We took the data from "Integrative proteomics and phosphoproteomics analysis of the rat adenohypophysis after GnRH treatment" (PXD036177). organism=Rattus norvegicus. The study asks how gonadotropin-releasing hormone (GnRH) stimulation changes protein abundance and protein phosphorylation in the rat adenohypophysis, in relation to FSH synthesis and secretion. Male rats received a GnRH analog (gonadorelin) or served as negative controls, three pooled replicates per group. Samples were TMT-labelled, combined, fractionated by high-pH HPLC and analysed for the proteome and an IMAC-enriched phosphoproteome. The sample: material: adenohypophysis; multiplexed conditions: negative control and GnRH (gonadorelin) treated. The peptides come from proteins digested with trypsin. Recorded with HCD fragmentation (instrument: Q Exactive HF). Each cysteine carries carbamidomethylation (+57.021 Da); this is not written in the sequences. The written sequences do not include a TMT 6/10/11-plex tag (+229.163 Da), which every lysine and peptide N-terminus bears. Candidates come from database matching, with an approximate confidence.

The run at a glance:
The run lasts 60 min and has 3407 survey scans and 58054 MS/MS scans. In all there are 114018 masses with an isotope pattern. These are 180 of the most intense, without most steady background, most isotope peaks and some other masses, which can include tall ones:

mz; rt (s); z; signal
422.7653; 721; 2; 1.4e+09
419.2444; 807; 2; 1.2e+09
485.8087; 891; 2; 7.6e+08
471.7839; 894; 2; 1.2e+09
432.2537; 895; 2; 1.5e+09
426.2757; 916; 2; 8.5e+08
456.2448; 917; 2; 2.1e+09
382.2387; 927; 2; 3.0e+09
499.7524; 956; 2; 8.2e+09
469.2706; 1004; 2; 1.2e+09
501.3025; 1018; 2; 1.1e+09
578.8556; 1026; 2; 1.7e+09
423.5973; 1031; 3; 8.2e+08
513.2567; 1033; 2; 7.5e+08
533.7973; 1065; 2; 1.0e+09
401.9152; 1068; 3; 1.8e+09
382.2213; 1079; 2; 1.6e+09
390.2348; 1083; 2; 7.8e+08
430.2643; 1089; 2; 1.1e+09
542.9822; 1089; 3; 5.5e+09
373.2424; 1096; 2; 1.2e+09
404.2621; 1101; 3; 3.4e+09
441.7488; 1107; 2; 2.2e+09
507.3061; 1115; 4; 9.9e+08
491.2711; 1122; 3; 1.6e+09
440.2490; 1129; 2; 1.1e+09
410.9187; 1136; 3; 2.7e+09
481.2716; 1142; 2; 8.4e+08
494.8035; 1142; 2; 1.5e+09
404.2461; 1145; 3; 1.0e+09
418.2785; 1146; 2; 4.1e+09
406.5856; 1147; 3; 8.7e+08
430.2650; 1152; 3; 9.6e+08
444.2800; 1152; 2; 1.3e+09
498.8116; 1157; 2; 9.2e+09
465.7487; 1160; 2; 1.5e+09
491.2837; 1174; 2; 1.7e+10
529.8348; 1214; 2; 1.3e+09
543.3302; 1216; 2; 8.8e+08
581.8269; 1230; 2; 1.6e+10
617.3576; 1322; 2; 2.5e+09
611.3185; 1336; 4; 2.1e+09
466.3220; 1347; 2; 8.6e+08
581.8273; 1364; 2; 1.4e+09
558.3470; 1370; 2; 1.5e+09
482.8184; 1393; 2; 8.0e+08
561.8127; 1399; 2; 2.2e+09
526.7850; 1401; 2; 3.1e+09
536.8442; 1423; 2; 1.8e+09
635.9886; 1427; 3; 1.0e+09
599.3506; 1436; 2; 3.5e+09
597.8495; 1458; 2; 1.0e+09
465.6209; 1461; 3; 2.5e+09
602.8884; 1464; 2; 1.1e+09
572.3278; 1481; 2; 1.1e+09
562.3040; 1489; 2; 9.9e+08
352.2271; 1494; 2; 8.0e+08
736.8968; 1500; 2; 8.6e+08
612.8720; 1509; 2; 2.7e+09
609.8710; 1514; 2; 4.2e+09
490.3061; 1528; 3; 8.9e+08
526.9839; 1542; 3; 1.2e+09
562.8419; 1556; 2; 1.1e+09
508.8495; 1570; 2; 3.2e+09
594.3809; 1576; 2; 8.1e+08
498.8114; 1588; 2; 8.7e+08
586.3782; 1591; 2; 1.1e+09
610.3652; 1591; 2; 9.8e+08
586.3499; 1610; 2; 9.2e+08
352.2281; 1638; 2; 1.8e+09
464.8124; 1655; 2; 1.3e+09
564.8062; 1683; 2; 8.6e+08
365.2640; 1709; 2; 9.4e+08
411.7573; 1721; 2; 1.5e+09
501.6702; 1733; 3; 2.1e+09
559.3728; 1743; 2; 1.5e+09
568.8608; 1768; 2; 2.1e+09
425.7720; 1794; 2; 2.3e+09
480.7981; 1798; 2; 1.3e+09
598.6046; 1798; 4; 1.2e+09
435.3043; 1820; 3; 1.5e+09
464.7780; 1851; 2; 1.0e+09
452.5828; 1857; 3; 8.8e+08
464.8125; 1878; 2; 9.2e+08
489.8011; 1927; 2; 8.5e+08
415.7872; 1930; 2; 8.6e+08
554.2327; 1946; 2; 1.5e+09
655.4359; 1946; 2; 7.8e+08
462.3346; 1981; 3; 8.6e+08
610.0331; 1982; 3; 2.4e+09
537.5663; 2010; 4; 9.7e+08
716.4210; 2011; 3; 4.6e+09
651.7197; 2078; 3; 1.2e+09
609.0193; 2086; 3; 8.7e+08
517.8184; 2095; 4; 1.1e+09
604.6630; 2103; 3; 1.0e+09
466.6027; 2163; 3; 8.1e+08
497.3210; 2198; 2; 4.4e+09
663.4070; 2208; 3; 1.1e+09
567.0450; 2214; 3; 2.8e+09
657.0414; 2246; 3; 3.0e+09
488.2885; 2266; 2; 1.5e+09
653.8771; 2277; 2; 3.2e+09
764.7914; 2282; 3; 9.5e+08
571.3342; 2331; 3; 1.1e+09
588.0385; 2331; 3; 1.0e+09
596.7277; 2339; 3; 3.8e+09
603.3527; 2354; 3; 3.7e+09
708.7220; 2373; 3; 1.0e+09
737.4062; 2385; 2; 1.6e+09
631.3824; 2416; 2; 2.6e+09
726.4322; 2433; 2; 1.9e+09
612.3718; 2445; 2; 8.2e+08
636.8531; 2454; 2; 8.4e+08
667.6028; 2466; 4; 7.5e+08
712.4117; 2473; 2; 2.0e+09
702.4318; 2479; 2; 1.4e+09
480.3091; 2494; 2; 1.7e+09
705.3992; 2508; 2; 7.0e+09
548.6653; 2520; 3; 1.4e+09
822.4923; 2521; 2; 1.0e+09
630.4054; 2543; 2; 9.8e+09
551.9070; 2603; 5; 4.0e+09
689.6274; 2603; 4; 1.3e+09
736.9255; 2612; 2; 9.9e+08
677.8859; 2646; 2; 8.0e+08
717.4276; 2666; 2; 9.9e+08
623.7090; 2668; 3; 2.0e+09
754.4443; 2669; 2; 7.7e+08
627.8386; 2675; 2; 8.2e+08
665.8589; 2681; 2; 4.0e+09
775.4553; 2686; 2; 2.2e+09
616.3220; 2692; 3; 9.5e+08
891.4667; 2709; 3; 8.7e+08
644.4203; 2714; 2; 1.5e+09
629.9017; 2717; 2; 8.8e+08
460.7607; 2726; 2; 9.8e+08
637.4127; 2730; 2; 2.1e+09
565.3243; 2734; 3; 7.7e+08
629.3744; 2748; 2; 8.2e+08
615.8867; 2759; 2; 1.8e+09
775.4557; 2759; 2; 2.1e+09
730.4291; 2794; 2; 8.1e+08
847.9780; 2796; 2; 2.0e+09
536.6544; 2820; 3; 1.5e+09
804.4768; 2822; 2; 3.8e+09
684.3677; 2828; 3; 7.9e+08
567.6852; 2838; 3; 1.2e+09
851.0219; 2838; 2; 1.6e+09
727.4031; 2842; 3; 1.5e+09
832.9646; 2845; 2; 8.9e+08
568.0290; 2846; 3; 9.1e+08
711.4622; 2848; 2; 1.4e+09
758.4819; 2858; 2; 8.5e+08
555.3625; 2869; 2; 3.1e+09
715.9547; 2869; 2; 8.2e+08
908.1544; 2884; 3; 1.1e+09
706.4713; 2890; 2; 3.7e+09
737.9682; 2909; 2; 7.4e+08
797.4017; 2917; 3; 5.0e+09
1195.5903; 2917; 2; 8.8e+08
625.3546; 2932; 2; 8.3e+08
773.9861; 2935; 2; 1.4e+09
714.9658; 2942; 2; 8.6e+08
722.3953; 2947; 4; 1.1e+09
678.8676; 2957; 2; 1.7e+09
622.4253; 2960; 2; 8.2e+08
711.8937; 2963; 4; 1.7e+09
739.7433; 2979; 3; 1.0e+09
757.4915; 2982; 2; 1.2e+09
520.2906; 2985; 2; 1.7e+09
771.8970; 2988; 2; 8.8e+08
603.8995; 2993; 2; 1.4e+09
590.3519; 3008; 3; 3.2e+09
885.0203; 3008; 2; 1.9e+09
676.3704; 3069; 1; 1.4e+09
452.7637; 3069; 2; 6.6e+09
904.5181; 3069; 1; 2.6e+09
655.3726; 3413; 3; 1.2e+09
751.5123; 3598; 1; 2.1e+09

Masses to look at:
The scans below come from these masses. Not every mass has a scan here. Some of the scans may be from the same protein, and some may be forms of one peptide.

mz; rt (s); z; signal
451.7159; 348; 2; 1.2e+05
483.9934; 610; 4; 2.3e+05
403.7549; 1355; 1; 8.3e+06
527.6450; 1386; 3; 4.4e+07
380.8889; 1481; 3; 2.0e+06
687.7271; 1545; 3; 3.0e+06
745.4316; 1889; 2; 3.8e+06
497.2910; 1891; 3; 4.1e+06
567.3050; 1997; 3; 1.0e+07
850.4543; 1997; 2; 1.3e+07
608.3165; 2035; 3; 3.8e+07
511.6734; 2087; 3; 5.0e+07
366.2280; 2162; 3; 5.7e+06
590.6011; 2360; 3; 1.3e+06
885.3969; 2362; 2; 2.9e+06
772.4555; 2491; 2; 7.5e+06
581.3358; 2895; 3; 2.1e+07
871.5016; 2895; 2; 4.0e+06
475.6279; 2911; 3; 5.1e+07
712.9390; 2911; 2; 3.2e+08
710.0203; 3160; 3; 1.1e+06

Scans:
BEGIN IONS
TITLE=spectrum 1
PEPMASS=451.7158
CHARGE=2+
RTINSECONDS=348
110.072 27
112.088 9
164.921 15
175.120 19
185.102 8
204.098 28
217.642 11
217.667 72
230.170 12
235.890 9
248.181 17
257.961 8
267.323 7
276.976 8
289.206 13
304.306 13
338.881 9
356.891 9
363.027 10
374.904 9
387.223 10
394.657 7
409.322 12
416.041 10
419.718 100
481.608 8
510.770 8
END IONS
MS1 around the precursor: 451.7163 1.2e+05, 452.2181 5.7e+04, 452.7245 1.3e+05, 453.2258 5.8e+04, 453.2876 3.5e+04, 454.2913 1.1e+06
Peak identities: -
Sequence: no confident match

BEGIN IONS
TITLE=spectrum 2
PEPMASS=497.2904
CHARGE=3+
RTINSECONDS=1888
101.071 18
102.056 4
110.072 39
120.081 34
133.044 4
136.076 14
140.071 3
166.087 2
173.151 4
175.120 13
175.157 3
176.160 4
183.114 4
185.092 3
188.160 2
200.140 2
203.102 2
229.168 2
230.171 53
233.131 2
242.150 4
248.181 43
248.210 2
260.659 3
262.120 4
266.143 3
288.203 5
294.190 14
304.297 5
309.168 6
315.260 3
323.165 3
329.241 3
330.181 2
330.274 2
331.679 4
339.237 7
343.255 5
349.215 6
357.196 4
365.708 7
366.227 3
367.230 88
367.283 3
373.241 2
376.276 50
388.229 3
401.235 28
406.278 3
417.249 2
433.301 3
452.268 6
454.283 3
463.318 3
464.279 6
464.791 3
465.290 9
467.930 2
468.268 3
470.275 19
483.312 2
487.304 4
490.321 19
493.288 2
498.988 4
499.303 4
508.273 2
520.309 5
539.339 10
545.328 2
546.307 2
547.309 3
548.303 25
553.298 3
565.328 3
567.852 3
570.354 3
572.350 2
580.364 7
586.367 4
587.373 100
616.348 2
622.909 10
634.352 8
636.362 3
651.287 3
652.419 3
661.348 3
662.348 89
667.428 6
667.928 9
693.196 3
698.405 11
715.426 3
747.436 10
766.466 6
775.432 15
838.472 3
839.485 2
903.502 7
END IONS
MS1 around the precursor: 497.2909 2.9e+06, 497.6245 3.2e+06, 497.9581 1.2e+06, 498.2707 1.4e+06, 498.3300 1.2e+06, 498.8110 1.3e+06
Peak identities: y1 +K (376.276); y2 +N (490.321); y3 +P (587.373); y3^2 (294.190); y4 +Q (715.426); b2 +GN (401.235); b3 +F (548.303); b4 +N (662.348); b5 +I (775.432); y4-17 (698.405); a2 (373.241); a3 (520.309); a4 (634.352); a5 (747.436); int(IQ) (242.150); int(NF) (262.120); Q immonium (101.071); F immonium (120.081); cleaved tag (230.171)
Sequence: GNFNIQPNK [99%]

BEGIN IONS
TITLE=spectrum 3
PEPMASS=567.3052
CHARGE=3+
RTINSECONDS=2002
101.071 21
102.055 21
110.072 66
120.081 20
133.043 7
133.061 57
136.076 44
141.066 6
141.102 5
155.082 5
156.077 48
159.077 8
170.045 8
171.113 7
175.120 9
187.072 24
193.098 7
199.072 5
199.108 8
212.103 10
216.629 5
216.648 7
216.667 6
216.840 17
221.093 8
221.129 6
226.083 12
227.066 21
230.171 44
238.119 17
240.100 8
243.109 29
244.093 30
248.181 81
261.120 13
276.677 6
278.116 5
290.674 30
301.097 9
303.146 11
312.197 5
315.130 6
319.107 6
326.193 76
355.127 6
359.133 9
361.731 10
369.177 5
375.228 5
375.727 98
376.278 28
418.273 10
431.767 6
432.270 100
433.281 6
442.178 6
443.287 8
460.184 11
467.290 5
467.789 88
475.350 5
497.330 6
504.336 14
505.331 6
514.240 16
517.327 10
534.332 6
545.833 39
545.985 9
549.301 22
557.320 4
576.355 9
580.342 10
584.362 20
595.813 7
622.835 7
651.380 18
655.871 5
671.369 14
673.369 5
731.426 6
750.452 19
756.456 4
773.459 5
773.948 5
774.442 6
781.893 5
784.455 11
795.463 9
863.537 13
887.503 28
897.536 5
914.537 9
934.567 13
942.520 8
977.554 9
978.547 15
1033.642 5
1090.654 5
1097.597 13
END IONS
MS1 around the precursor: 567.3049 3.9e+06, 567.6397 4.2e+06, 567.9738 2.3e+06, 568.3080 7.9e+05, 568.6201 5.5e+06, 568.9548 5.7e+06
Peak identities: y1 +N (133.061); y2 +Q (261.120); b2 +VN (443.287); b3 +H (580.342); b3^2 (290.674); b4 +A (651.380); b4^2 (326.193); b5 +V (750.452); b5^2 (375.727); b6 +L (863.537); b6^2 (432.270); b7 +A (934.567); b7^2 (467.789); b8 +V (1033.642); b8^2 (517.327); b9 +G (1090.654); b9^2 (545.833); b11^2 +YG (655.871); y2-18 (243.109); y2-17 (244.093); int(GE-28) (159.077); int(AV) (171.113); int(GE) (187.072); int(GY-28) (193.098); int(GY) (221.093); int(GYG) (278.116); int(GEQ) (315.130); Q immonium (101.071); E immonium (102.055); H immonium (110.072); Y immonium (136.076); cleaved tag (230.171)
Sequence: VNHAVLAVGYGEQN [99%]

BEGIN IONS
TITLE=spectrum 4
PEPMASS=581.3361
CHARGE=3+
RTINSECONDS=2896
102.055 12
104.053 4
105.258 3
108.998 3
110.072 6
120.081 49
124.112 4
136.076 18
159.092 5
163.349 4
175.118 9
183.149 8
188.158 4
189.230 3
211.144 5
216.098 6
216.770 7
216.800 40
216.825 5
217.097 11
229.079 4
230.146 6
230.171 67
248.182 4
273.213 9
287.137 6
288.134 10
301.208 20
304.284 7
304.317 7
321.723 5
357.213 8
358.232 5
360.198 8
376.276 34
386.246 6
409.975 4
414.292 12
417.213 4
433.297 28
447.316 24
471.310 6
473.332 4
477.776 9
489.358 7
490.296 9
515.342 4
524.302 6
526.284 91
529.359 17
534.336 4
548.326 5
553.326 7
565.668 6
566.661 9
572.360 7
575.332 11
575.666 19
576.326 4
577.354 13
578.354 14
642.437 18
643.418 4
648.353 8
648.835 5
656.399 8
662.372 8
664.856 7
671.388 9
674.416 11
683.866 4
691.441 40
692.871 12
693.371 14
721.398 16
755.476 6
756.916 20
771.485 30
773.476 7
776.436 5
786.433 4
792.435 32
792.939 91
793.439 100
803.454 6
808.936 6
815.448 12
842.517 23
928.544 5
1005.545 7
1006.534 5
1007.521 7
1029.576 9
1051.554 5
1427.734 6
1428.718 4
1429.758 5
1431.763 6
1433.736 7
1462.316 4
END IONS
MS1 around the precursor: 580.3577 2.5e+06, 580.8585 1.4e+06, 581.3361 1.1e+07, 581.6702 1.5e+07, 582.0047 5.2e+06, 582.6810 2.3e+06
Peak identities: y1 +K (376.276); y2 +A (447.316); y3 +M (578.354); y4 +I (691.441); y11^2 (664.856); y12^2 +I (721.398); b1 +A (301.208); b2 +I (414.292); b3 +T (515.342); b4 +G (572.360); b9 (1051.554); y4-17 (674.416); a1 (273.213); p-18^3 (575.332); p-17^3 (575.666); M immonium (104.053); cleaved tag (230.171)
Sequence: AITGASLADIMAK plus a sodium ion in place of a proton (+21.982 Da), site not determined [90%]

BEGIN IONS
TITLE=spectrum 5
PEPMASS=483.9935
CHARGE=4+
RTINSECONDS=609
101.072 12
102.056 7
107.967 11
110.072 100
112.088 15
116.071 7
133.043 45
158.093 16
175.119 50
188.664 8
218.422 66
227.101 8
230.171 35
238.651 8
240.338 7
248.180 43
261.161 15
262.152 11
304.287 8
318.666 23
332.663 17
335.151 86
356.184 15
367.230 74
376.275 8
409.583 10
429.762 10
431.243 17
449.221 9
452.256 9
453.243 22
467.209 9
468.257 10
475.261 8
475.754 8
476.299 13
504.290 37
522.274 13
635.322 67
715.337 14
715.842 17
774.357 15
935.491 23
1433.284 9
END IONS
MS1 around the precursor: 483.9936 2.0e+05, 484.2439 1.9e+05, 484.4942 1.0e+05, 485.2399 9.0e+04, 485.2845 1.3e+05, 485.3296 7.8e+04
Peak identities: y1 +R (175.119); y2 +C (335.151); y6 (774.357); y8^2 +LR (522.274); y10^2 +PE (635.322); y11^2 +C (715.337); b1 +H (367.230); b2 +H (504.290); b3^2 +C (332.663); y1-17 (158.093); a2 (476.299); int(PE) (227.101); Q immonium (101.072); E immonium (102.056); H immonium (110.072); R-17 immonium (112.088); C(cam) immonium (133.043); cleaved tag (230.171); y11^2 isotope (715.842)
Sequence: HHCPELRPVQDCR [99%]

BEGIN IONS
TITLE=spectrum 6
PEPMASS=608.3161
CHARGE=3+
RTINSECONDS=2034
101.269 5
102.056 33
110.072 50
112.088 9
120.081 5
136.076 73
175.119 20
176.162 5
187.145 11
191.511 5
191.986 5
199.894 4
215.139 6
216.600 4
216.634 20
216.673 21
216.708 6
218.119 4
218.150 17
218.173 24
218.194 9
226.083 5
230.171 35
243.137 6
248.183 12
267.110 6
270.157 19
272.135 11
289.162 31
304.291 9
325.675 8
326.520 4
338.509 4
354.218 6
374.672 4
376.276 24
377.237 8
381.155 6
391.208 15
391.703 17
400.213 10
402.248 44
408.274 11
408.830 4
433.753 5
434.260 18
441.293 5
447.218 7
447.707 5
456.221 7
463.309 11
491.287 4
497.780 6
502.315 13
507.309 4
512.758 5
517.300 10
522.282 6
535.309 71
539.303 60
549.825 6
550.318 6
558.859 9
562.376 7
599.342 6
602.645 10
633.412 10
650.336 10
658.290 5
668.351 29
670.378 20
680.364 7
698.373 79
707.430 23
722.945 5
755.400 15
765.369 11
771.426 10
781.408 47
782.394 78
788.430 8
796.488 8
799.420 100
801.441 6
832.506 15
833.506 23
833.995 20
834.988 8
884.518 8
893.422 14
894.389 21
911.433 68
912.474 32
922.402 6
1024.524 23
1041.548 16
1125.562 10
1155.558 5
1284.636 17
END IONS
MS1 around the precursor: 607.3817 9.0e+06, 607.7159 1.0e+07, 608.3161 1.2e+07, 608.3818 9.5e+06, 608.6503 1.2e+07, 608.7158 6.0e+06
Peak identities: y1 +R (175.119); y2 +N (289.162); y3 +L (402.248); y4 +H (539.303); y4^2 (270.157); y5 +E (668.351); y6 +N (782.394); y6^2 (391.703); y7 +E (911.433); y7^2 (456.221); y8 +L (1024.524); y8^2 (512.758); y9 +T (1125.562); b1 +F (377.237); b2 +G (434.260); b3 +T (535.309); b4 +Y (698.373); b5 +T (799.420); b7 +LE (1041.548); b9 +NE (1284.636); y2-17 (272.135); y4-17 (522.282); y5-18 (650.336); y5-18^2 (325.675); y6-17 (765.369); y7-18 (893.422); y7-18^2 (447.218); y7-17^2 (447.707); b3-18 (517.300); b4-18 (680.364); b5-18 (781.408); a3 (507.309); a4 (670.378); a5 (771.426); p-17^3 (602.645); int(TL-28) (187.145); int(TL) (215.139); int(LE) (243.137); int(EH) (267.110); int(NEH) (381.155); E immonium (102.056); H immonium (110.072); R-17 immonium (112.088); F immonium (120.081); Y immonium (136.076); cleaved tag (230.171)
Sequence: FGTYTLENEHLNR [99%]

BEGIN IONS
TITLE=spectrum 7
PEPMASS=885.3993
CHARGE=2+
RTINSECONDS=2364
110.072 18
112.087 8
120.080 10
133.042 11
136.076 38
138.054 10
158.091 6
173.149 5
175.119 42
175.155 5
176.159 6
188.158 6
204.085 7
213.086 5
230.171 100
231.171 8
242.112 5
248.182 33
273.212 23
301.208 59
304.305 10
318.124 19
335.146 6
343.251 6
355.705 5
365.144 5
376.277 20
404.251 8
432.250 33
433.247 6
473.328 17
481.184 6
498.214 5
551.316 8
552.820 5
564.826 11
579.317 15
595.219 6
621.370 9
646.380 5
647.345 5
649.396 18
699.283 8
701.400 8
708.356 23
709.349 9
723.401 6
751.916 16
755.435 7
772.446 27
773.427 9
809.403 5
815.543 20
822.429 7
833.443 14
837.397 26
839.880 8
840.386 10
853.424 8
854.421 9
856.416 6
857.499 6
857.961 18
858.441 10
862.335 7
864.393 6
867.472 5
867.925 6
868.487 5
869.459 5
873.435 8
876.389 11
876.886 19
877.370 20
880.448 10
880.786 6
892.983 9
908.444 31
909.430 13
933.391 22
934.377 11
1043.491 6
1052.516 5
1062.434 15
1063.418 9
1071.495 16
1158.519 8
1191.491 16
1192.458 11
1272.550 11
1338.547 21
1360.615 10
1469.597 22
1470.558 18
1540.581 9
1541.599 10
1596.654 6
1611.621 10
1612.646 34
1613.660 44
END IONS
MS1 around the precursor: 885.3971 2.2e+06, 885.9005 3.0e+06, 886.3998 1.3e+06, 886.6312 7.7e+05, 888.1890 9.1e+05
Peak identities: y1 +R (175.119); y2 +C (335.146); y3 +Y (498.214); y5 +SN (699.283); y6 +Y (862.335); y7 +A (933.391); y8 +E (1062.434); y9 +E (1191.491); y10 +F (1338.547); y11 +M (1469.597); b1 +A (301.208); b2 +M (432.250); b3 +F (579.317); b4 +E (708.356); b5 +E (837.397); b6 +A (908.444); b7 +Y (1071.495); b8 +S (1158.519); y1-17 (158.091); y2-17 (318.124); y3-17 (481.184); y4-17 (595.219); a1 (273.212); a2 (404.251); a3 (551.316); a5 (809.403); a6 (880.448); p-18^2 (876.389); p-17^2 (876.886); int(YSN) (365.144); R-17 immonium (112.087); F immonium (120.080); C(cam) immonium (133.042); Y immonium (136.076); cleaved tag (230.171)
Sequence: AMFEEAYSNYCR [99%]

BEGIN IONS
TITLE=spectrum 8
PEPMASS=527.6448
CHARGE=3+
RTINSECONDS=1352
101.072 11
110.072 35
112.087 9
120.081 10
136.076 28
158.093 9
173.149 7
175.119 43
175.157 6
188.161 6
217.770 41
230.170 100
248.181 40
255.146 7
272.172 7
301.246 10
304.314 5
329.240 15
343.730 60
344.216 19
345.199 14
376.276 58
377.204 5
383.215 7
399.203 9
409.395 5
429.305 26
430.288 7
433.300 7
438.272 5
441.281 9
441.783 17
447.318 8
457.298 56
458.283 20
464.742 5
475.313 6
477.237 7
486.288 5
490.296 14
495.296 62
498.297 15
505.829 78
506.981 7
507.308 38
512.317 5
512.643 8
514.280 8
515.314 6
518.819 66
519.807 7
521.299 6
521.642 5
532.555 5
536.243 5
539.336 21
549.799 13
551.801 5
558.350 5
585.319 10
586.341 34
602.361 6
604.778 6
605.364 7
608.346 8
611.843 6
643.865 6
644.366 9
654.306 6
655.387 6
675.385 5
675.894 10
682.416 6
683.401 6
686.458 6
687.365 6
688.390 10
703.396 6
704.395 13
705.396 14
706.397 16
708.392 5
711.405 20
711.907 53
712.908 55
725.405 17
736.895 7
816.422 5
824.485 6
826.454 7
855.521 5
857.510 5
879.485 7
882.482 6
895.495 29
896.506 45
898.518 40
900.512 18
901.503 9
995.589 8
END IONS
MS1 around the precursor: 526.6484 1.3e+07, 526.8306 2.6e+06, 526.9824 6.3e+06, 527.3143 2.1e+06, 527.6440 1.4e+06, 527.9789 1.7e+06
Peak identities: y1 +R (175.119); y2 +P (272.172); y4 +GK (686.458); y4^2 (343.730); y7 +PPD (995.589); y7^2 (498.297); b1 +D (345.199); b2 +I (458.283); b3 +Q (586.341); b4 +P (683.401); b8^2 (655.387); y1-17 (158.093); y2-17 (255.146); a2 (430.288); a3 (558.350); p-18^3 (521.642); Q immonium (101.072); R-17 immonium (112.087); cleaved tag (230.170)
Sequence: DIQPPDGKPR [99%]

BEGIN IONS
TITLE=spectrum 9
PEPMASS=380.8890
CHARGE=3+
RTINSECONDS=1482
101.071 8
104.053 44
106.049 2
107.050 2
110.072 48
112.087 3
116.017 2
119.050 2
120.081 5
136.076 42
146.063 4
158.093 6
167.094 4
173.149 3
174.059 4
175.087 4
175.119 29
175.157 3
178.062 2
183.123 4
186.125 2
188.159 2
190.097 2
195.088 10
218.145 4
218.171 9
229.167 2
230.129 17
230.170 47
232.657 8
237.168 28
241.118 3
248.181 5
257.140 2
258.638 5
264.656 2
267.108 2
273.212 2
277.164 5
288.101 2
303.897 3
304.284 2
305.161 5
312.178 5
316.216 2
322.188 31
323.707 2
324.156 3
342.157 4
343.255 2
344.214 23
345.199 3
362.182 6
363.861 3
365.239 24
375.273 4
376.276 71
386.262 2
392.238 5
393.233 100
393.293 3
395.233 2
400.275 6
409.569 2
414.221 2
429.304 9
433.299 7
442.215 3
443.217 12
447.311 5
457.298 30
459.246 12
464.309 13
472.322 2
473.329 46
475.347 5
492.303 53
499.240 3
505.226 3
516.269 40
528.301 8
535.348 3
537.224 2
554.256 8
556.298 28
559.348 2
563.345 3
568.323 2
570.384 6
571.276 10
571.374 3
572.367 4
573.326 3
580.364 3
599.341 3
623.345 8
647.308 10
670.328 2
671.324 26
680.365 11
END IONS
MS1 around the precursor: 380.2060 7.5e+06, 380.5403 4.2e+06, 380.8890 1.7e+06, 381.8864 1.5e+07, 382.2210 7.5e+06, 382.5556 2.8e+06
Peak identities: y1 +R (175.119); y2 +H (312.178); y3 +M (443.217); y4 +Q (571.276); b1 +N (344.214); b2 +L (457.298); b3 +L (570.384); y1-17 (158.093); y4-17 (554.256); a1 (316.216); a2 (429.304); Q immonium (101.071); M immonium (104.053); H immonium (110.072); R-17 immonium (112.087); cleaved tag (230.170)
Sequence: NLLQMHR [98%]
Likely interfering peptide: YVMGHFR (3+, m/z 380.21): y2 (322.188); y3 (459.246); b2 (492.303); y4 (516.269); b3 (623.345); y5 (647.308); b4 (680.365)

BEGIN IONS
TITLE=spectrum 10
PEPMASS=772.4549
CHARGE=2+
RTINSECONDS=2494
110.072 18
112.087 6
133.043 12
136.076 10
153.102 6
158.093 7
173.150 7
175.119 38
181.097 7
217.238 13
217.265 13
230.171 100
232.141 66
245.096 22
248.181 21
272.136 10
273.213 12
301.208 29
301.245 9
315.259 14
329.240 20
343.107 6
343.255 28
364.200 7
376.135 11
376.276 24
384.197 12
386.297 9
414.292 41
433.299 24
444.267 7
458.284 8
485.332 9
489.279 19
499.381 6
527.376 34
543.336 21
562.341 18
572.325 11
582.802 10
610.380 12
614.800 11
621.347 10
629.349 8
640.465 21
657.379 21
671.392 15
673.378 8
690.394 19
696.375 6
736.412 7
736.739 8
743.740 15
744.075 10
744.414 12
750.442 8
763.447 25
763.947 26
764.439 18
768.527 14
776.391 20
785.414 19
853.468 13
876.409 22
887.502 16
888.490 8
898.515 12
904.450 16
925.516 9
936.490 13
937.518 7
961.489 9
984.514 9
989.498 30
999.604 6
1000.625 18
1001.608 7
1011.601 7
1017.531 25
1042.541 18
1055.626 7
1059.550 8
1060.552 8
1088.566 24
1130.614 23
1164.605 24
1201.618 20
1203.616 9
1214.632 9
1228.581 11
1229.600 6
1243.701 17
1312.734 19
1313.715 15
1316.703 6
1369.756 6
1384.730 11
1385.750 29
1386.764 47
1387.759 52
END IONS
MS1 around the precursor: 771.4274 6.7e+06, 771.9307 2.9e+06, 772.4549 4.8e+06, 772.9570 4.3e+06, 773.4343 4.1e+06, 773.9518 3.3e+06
Peak identities: y1 +R (175.119); y4 +SLN (489.279); y7 +GTE (776.391); y8 +Q (904.450); y9 +L (1017.531); y10 +L (1130.614); y11 +L (1243.701); b1 +A (301.208); b2 +L (414.292); b3 +L (527.376); b4 +L (640.465); b5 +Q (768.527); b8 +GTE (1055.626); y1-17 (158.093); y2-17 (272.136); a1 (273.213); a2 (386.297); a3 (499.381); p-18^2 (763.447); p-17^2 (763.947); R-17 immonium (112.087); cleaved tag (230.171)
Sequence: ALLLQGTESLNR [99%]
Likely interfering peptide: VDGQSCLVPM[+15.9949]MYQEGK (3+, m/z 772.72): y1 (376.276); y2 (433.299); b2 (444.267); y3 (562.341); b4 (629.349); y5 (853.468); b6 (876.409); b7 (989.498); b8 (1088.566)

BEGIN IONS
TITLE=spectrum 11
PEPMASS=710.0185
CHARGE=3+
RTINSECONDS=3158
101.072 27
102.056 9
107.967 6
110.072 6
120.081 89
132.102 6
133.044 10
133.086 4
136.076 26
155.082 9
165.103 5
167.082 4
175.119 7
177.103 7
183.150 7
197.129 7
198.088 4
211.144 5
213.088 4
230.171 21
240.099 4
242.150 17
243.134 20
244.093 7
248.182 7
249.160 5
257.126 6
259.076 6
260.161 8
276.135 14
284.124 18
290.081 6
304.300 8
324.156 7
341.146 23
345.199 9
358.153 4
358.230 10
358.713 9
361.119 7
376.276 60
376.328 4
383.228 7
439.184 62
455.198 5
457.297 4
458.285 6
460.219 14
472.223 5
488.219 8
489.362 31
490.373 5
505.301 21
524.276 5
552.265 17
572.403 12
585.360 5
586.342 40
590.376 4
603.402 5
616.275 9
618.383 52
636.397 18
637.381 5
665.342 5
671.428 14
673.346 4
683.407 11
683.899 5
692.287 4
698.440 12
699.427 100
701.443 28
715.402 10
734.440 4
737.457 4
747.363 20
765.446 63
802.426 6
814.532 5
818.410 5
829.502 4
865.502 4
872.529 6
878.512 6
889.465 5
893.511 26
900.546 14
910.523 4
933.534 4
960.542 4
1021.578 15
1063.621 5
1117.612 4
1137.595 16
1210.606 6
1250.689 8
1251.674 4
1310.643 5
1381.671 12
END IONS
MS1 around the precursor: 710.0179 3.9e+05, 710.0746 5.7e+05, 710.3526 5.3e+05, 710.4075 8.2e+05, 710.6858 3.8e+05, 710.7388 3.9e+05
Peak identities: y1 +L (132.102); y2 +Q (260.161); y7 (747.363); y8 +A (818.410); b1 +Q (358.230); b2 +F (505.301); b3 +L (618.383); b4 +F (765.446); b5 +Q (893.511); b6 +Q (1021.578); b8 +CE (1310.643); b9 +A (1381.671); y2-18 (242.150); y2-17 (243.134); a4 (737.457); int(GEG) (244.093); int(PGE) (284.124); int(PGEG) (341.146); int(CEA) (361.119); int(PGEGF) (488.219); int(PGEGFQ) (616.275); Q immonium (101.072); E immonium (102.056); F immonium (120.081); C(cam) immonium (133.044); cleaved tag (230.171)
Sequence: QFLFQQCEAPGEGFQL [99%]

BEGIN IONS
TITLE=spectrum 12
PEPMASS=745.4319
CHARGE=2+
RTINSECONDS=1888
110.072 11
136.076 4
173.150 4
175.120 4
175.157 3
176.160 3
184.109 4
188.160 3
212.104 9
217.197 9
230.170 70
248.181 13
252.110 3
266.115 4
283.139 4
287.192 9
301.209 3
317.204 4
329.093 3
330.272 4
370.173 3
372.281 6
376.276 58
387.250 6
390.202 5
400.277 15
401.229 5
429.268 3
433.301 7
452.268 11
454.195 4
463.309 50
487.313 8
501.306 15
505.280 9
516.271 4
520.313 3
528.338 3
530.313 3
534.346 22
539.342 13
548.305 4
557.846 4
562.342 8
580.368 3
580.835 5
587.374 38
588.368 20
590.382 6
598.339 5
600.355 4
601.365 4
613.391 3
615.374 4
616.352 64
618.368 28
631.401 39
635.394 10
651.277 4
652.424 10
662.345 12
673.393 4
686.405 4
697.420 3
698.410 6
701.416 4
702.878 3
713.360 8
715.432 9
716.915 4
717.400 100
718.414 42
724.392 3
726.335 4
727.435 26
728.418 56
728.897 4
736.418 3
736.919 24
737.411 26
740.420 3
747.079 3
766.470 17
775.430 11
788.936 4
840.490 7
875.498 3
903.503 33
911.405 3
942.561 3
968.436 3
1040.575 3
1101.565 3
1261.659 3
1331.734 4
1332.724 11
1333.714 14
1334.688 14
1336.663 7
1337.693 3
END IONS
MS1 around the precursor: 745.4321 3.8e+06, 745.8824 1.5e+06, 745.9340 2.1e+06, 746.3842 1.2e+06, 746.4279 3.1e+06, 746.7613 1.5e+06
Same neutral mass as scan 2, in a different charge state and at about the same time. The peaks in common include that scan's b2, b3, b4, b5, y1, y3 and y4.
Peak identities: y1 +K (376.276); y3 +PN (587.374); y4 +Q (715.432); y6 +NI (942.561); b1 +G (287.192); b2 +N (401.229); b3 +F (548.305); b4 +N (662.345); b5 +I (775.430); b6 +Q (903.503); y4-18 (697.420); y4-17 (698.410); a3 (520.313); a6 (875.498); p-18^2 (736.418); p-17^2 (736.919); cleaved tag (230.170)
Sequence: GNFNIQPNK [99%]

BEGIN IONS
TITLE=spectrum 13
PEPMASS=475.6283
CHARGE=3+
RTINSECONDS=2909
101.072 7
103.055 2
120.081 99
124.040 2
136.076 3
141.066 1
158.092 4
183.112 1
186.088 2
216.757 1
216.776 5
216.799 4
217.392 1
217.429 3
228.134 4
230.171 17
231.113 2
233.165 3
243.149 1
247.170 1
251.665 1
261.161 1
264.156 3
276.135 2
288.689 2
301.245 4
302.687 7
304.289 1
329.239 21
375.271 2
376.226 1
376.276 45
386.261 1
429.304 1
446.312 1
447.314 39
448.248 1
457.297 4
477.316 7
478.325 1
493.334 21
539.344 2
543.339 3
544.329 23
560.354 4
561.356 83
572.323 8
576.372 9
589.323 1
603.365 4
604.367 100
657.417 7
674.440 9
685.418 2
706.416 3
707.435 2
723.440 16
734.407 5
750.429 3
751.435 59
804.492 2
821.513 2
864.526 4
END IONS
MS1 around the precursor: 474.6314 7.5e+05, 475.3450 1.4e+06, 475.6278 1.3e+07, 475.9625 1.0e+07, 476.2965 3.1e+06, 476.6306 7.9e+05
Peak identities: y1 +K (376.276); y2 +A (447.314); y3 +N (561.356); y4 +L (674.440); y5 +F (821.513); b1 +V (329.239); b3 +FQ (604.367); b4 +F (751.435); b5 +L (864.526); y2-18 (429.304); y3-17 (544.329); y4-17 (657.417); b4-17 (734.407); a1 (301.245); a3 (576.372); a4 (723.440); int(NA-28) (158.092); int(NA) (186.088); int(LN) (228.134); int(FL-28) (233.165); int(FL) (261.161); int(FQ) (276.135); Q immonium (101.072); F immonium (120.081); cleaved tag (230.171)
Sequence: VFQFLNAK [99%]

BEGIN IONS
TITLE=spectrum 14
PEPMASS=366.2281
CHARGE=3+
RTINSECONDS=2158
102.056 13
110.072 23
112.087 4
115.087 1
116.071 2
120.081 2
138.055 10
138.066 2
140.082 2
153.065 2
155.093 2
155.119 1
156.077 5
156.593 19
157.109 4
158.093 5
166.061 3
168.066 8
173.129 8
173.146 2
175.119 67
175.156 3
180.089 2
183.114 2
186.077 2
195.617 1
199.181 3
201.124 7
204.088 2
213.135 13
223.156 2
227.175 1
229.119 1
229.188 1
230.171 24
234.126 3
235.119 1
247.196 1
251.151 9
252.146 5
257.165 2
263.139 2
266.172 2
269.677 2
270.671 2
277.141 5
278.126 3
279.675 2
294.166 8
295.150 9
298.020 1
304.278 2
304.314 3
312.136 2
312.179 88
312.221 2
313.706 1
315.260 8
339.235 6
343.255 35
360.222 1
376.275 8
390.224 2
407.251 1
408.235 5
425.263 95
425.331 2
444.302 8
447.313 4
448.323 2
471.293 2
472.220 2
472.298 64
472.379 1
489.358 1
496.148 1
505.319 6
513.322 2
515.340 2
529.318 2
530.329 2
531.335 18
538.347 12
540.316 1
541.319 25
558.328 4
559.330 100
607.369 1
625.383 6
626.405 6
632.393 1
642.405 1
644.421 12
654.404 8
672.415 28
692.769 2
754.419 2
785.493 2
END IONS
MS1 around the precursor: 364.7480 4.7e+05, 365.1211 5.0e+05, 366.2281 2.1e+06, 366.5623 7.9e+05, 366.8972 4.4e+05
Peak identities: y1 +R (175.119); y2 +H (312.179); y2^2 (156.593); y3 +L (425.263); y3^2 (213.135); y4 +L (538.347); y4^2 (269.677); y5 +S (625.383); y6 +E (754.419); y6^3 (252.146); b1 +L (343.255); b2 +E (472.298); b3 +S (559.330); b4 +L (672.415); b5 +L (785.493); y1-18 (157.109); y1-17 (158.093); y2-18 (294.166); y2-17 (295.150); y3-18 (407.251); y3-17 (408.235); y5-18 (607.369); b3-18 (541.319); b4-18 (654.404); a1 (315.260); a2 (444.302); a3 (531.335); a4 (644.421); p-18^3 (360.222); int(SL-28) (173.129); int(SL-18) (183.114); int(LL-28) (199.181); int(SL) (201.124); int(LH-28) (223.156); int(LL) (227.175); int(LH) (251.151); E immonium (102.056); H immonium (110.072); R-17 immonium (112.087); cleaved tag (230.171)
Sequence: LESLLHR [65%] or LESILHR [15%] or LESLIHR [15%]
I/L variants: identical fragment masses.

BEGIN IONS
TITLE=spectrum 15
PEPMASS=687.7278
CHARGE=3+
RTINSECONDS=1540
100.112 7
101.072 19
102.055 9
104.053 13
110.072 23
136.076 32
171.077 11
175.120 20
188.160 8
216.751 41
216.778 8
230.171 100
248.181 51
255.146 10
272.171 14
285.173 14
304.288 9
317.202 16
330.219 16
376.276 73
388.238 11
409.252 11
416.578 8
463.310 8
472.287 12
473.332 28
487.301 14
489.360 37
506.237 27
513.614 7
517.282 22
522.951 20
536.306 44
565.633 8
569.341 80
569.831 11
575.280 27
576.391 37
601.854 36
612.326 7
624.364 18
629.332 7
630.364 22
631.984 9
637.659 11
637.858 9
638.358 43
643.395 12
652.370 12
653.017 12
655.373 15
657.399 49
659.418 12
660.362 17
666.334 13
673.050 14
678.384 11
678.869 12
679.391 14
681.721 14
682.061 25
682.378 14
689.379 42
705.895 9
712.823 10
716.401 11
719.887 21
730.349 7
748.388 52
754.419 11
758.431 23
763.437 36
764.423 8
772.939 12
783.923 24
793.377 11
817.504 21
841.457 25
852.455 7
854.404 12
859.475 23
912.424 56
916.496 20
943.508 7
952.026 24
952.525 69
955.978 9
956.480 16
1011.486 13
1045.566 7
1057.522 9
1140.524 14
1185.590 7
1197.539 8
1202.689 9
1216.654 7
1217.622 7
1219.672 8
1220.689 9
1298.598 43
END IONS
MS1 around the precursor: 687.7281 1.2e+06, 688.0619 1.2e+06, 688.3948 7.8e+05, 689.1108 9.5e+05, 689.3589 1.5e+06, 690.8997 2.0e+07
Peak identities: y1 +K (376.276); y2 +C (536.306); y4 +PD (748.388); y6 +PK (1202.689); y6^2 (601.854); y7^2 +T (652.370); y8^2 +Q (716.401); y9^2 +I (772.939); b1 +S (317.202); b2 +A (388.238); b3 +E (517.282); b4 +I (630.364); b5 +Q (758.431); b6 +T (859.475); b8^2 +PK (657.399); b10^2 +PD (763.437); y9-17^2 (764.423); b6-18 (841.457); b10-18^2 (754.419); p-18^3 (681.721); p-17^3 (682.061); Q immonium (101.072); E immonium (102.055); cleaved tag (230.171)
Sequence: SAEIQTPKPDCK [99%]

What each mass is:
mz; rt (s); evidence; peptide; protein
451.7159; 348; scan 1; unknown; -
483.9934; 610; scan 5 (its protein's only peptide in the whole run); HHCPELRPVQDCR; Tor4a (rests on one peptide)
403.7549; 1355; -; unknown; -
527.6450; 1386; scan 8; DIQPPDGKPR; Plekhb2
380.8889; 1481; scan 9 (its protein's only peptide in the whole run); NLLQMHR; Thada (rests on one peptide)
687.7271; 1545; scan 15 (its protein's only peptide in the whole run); SAEIQTPKPDCK; Gorab (rests on one peptide)
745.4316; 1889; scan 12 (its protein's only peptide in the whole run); GNFNIQPNK; Cyb5r1 (rests on one peptide)
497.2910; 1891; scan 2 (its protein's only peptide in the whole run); GNFNIQPNK; Cyb5r1 (rests on one peptide)
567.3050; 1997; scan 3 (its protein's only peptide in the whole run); VNHAVLAVGYGEQN; Ctsh (rests on one peptide)
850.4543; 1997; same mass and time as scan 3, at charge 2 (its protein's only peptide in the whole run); VNHAVLAVGYGEQN; Ctsh (rests on one peptide)
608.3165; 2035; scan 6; FGTYTLENEHLNR; Vti1b
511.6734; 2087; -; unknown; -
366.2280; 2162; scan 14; LESLLHR (I or L uncertain); Egfr
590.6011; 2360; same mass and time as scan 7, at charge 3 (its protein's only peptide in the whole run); AMFEEAYSNYCR; Coq8a (rests on one peptide)
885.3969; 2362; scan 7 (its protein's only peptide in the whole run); AMFEEAYSNYCR; Coq8a (rests on one peptide)
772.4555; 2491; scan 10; ALLLQGTESLNR; Vti1b
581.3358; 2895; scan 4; AITGASLADIMAK with a sodium ion in place of a proton (+21.982 Da) (unlocalised); Rpl24
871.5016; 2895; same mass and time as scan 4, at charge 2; AITGASLADIMAK, carrying a sodium ion in place of a proton (+21.982 Da) at an undetermined site; Rpl24
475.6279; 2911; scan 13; VFQFLNAK; Rpl24
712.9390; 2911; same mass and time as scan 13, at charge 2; VFQFLNAK; Rpl24
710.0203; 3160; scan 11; QFLFQQCEAPGEGFQL; Kpna5

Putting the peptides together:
- Scans 4 and 13: 2 peptides of Large ribosomal subunit protein eL24 (Rpl24, P83732). These scans cover residues 28-35 and 81-93 of its 157 residues.
- Scans 6 and 10: 2 peptides of Vesicle transport through interaction with t-SNAREs homolog 1B (Vti1b, P58200). These scans cover residues 112-124 and 130-141 of its 232 residues.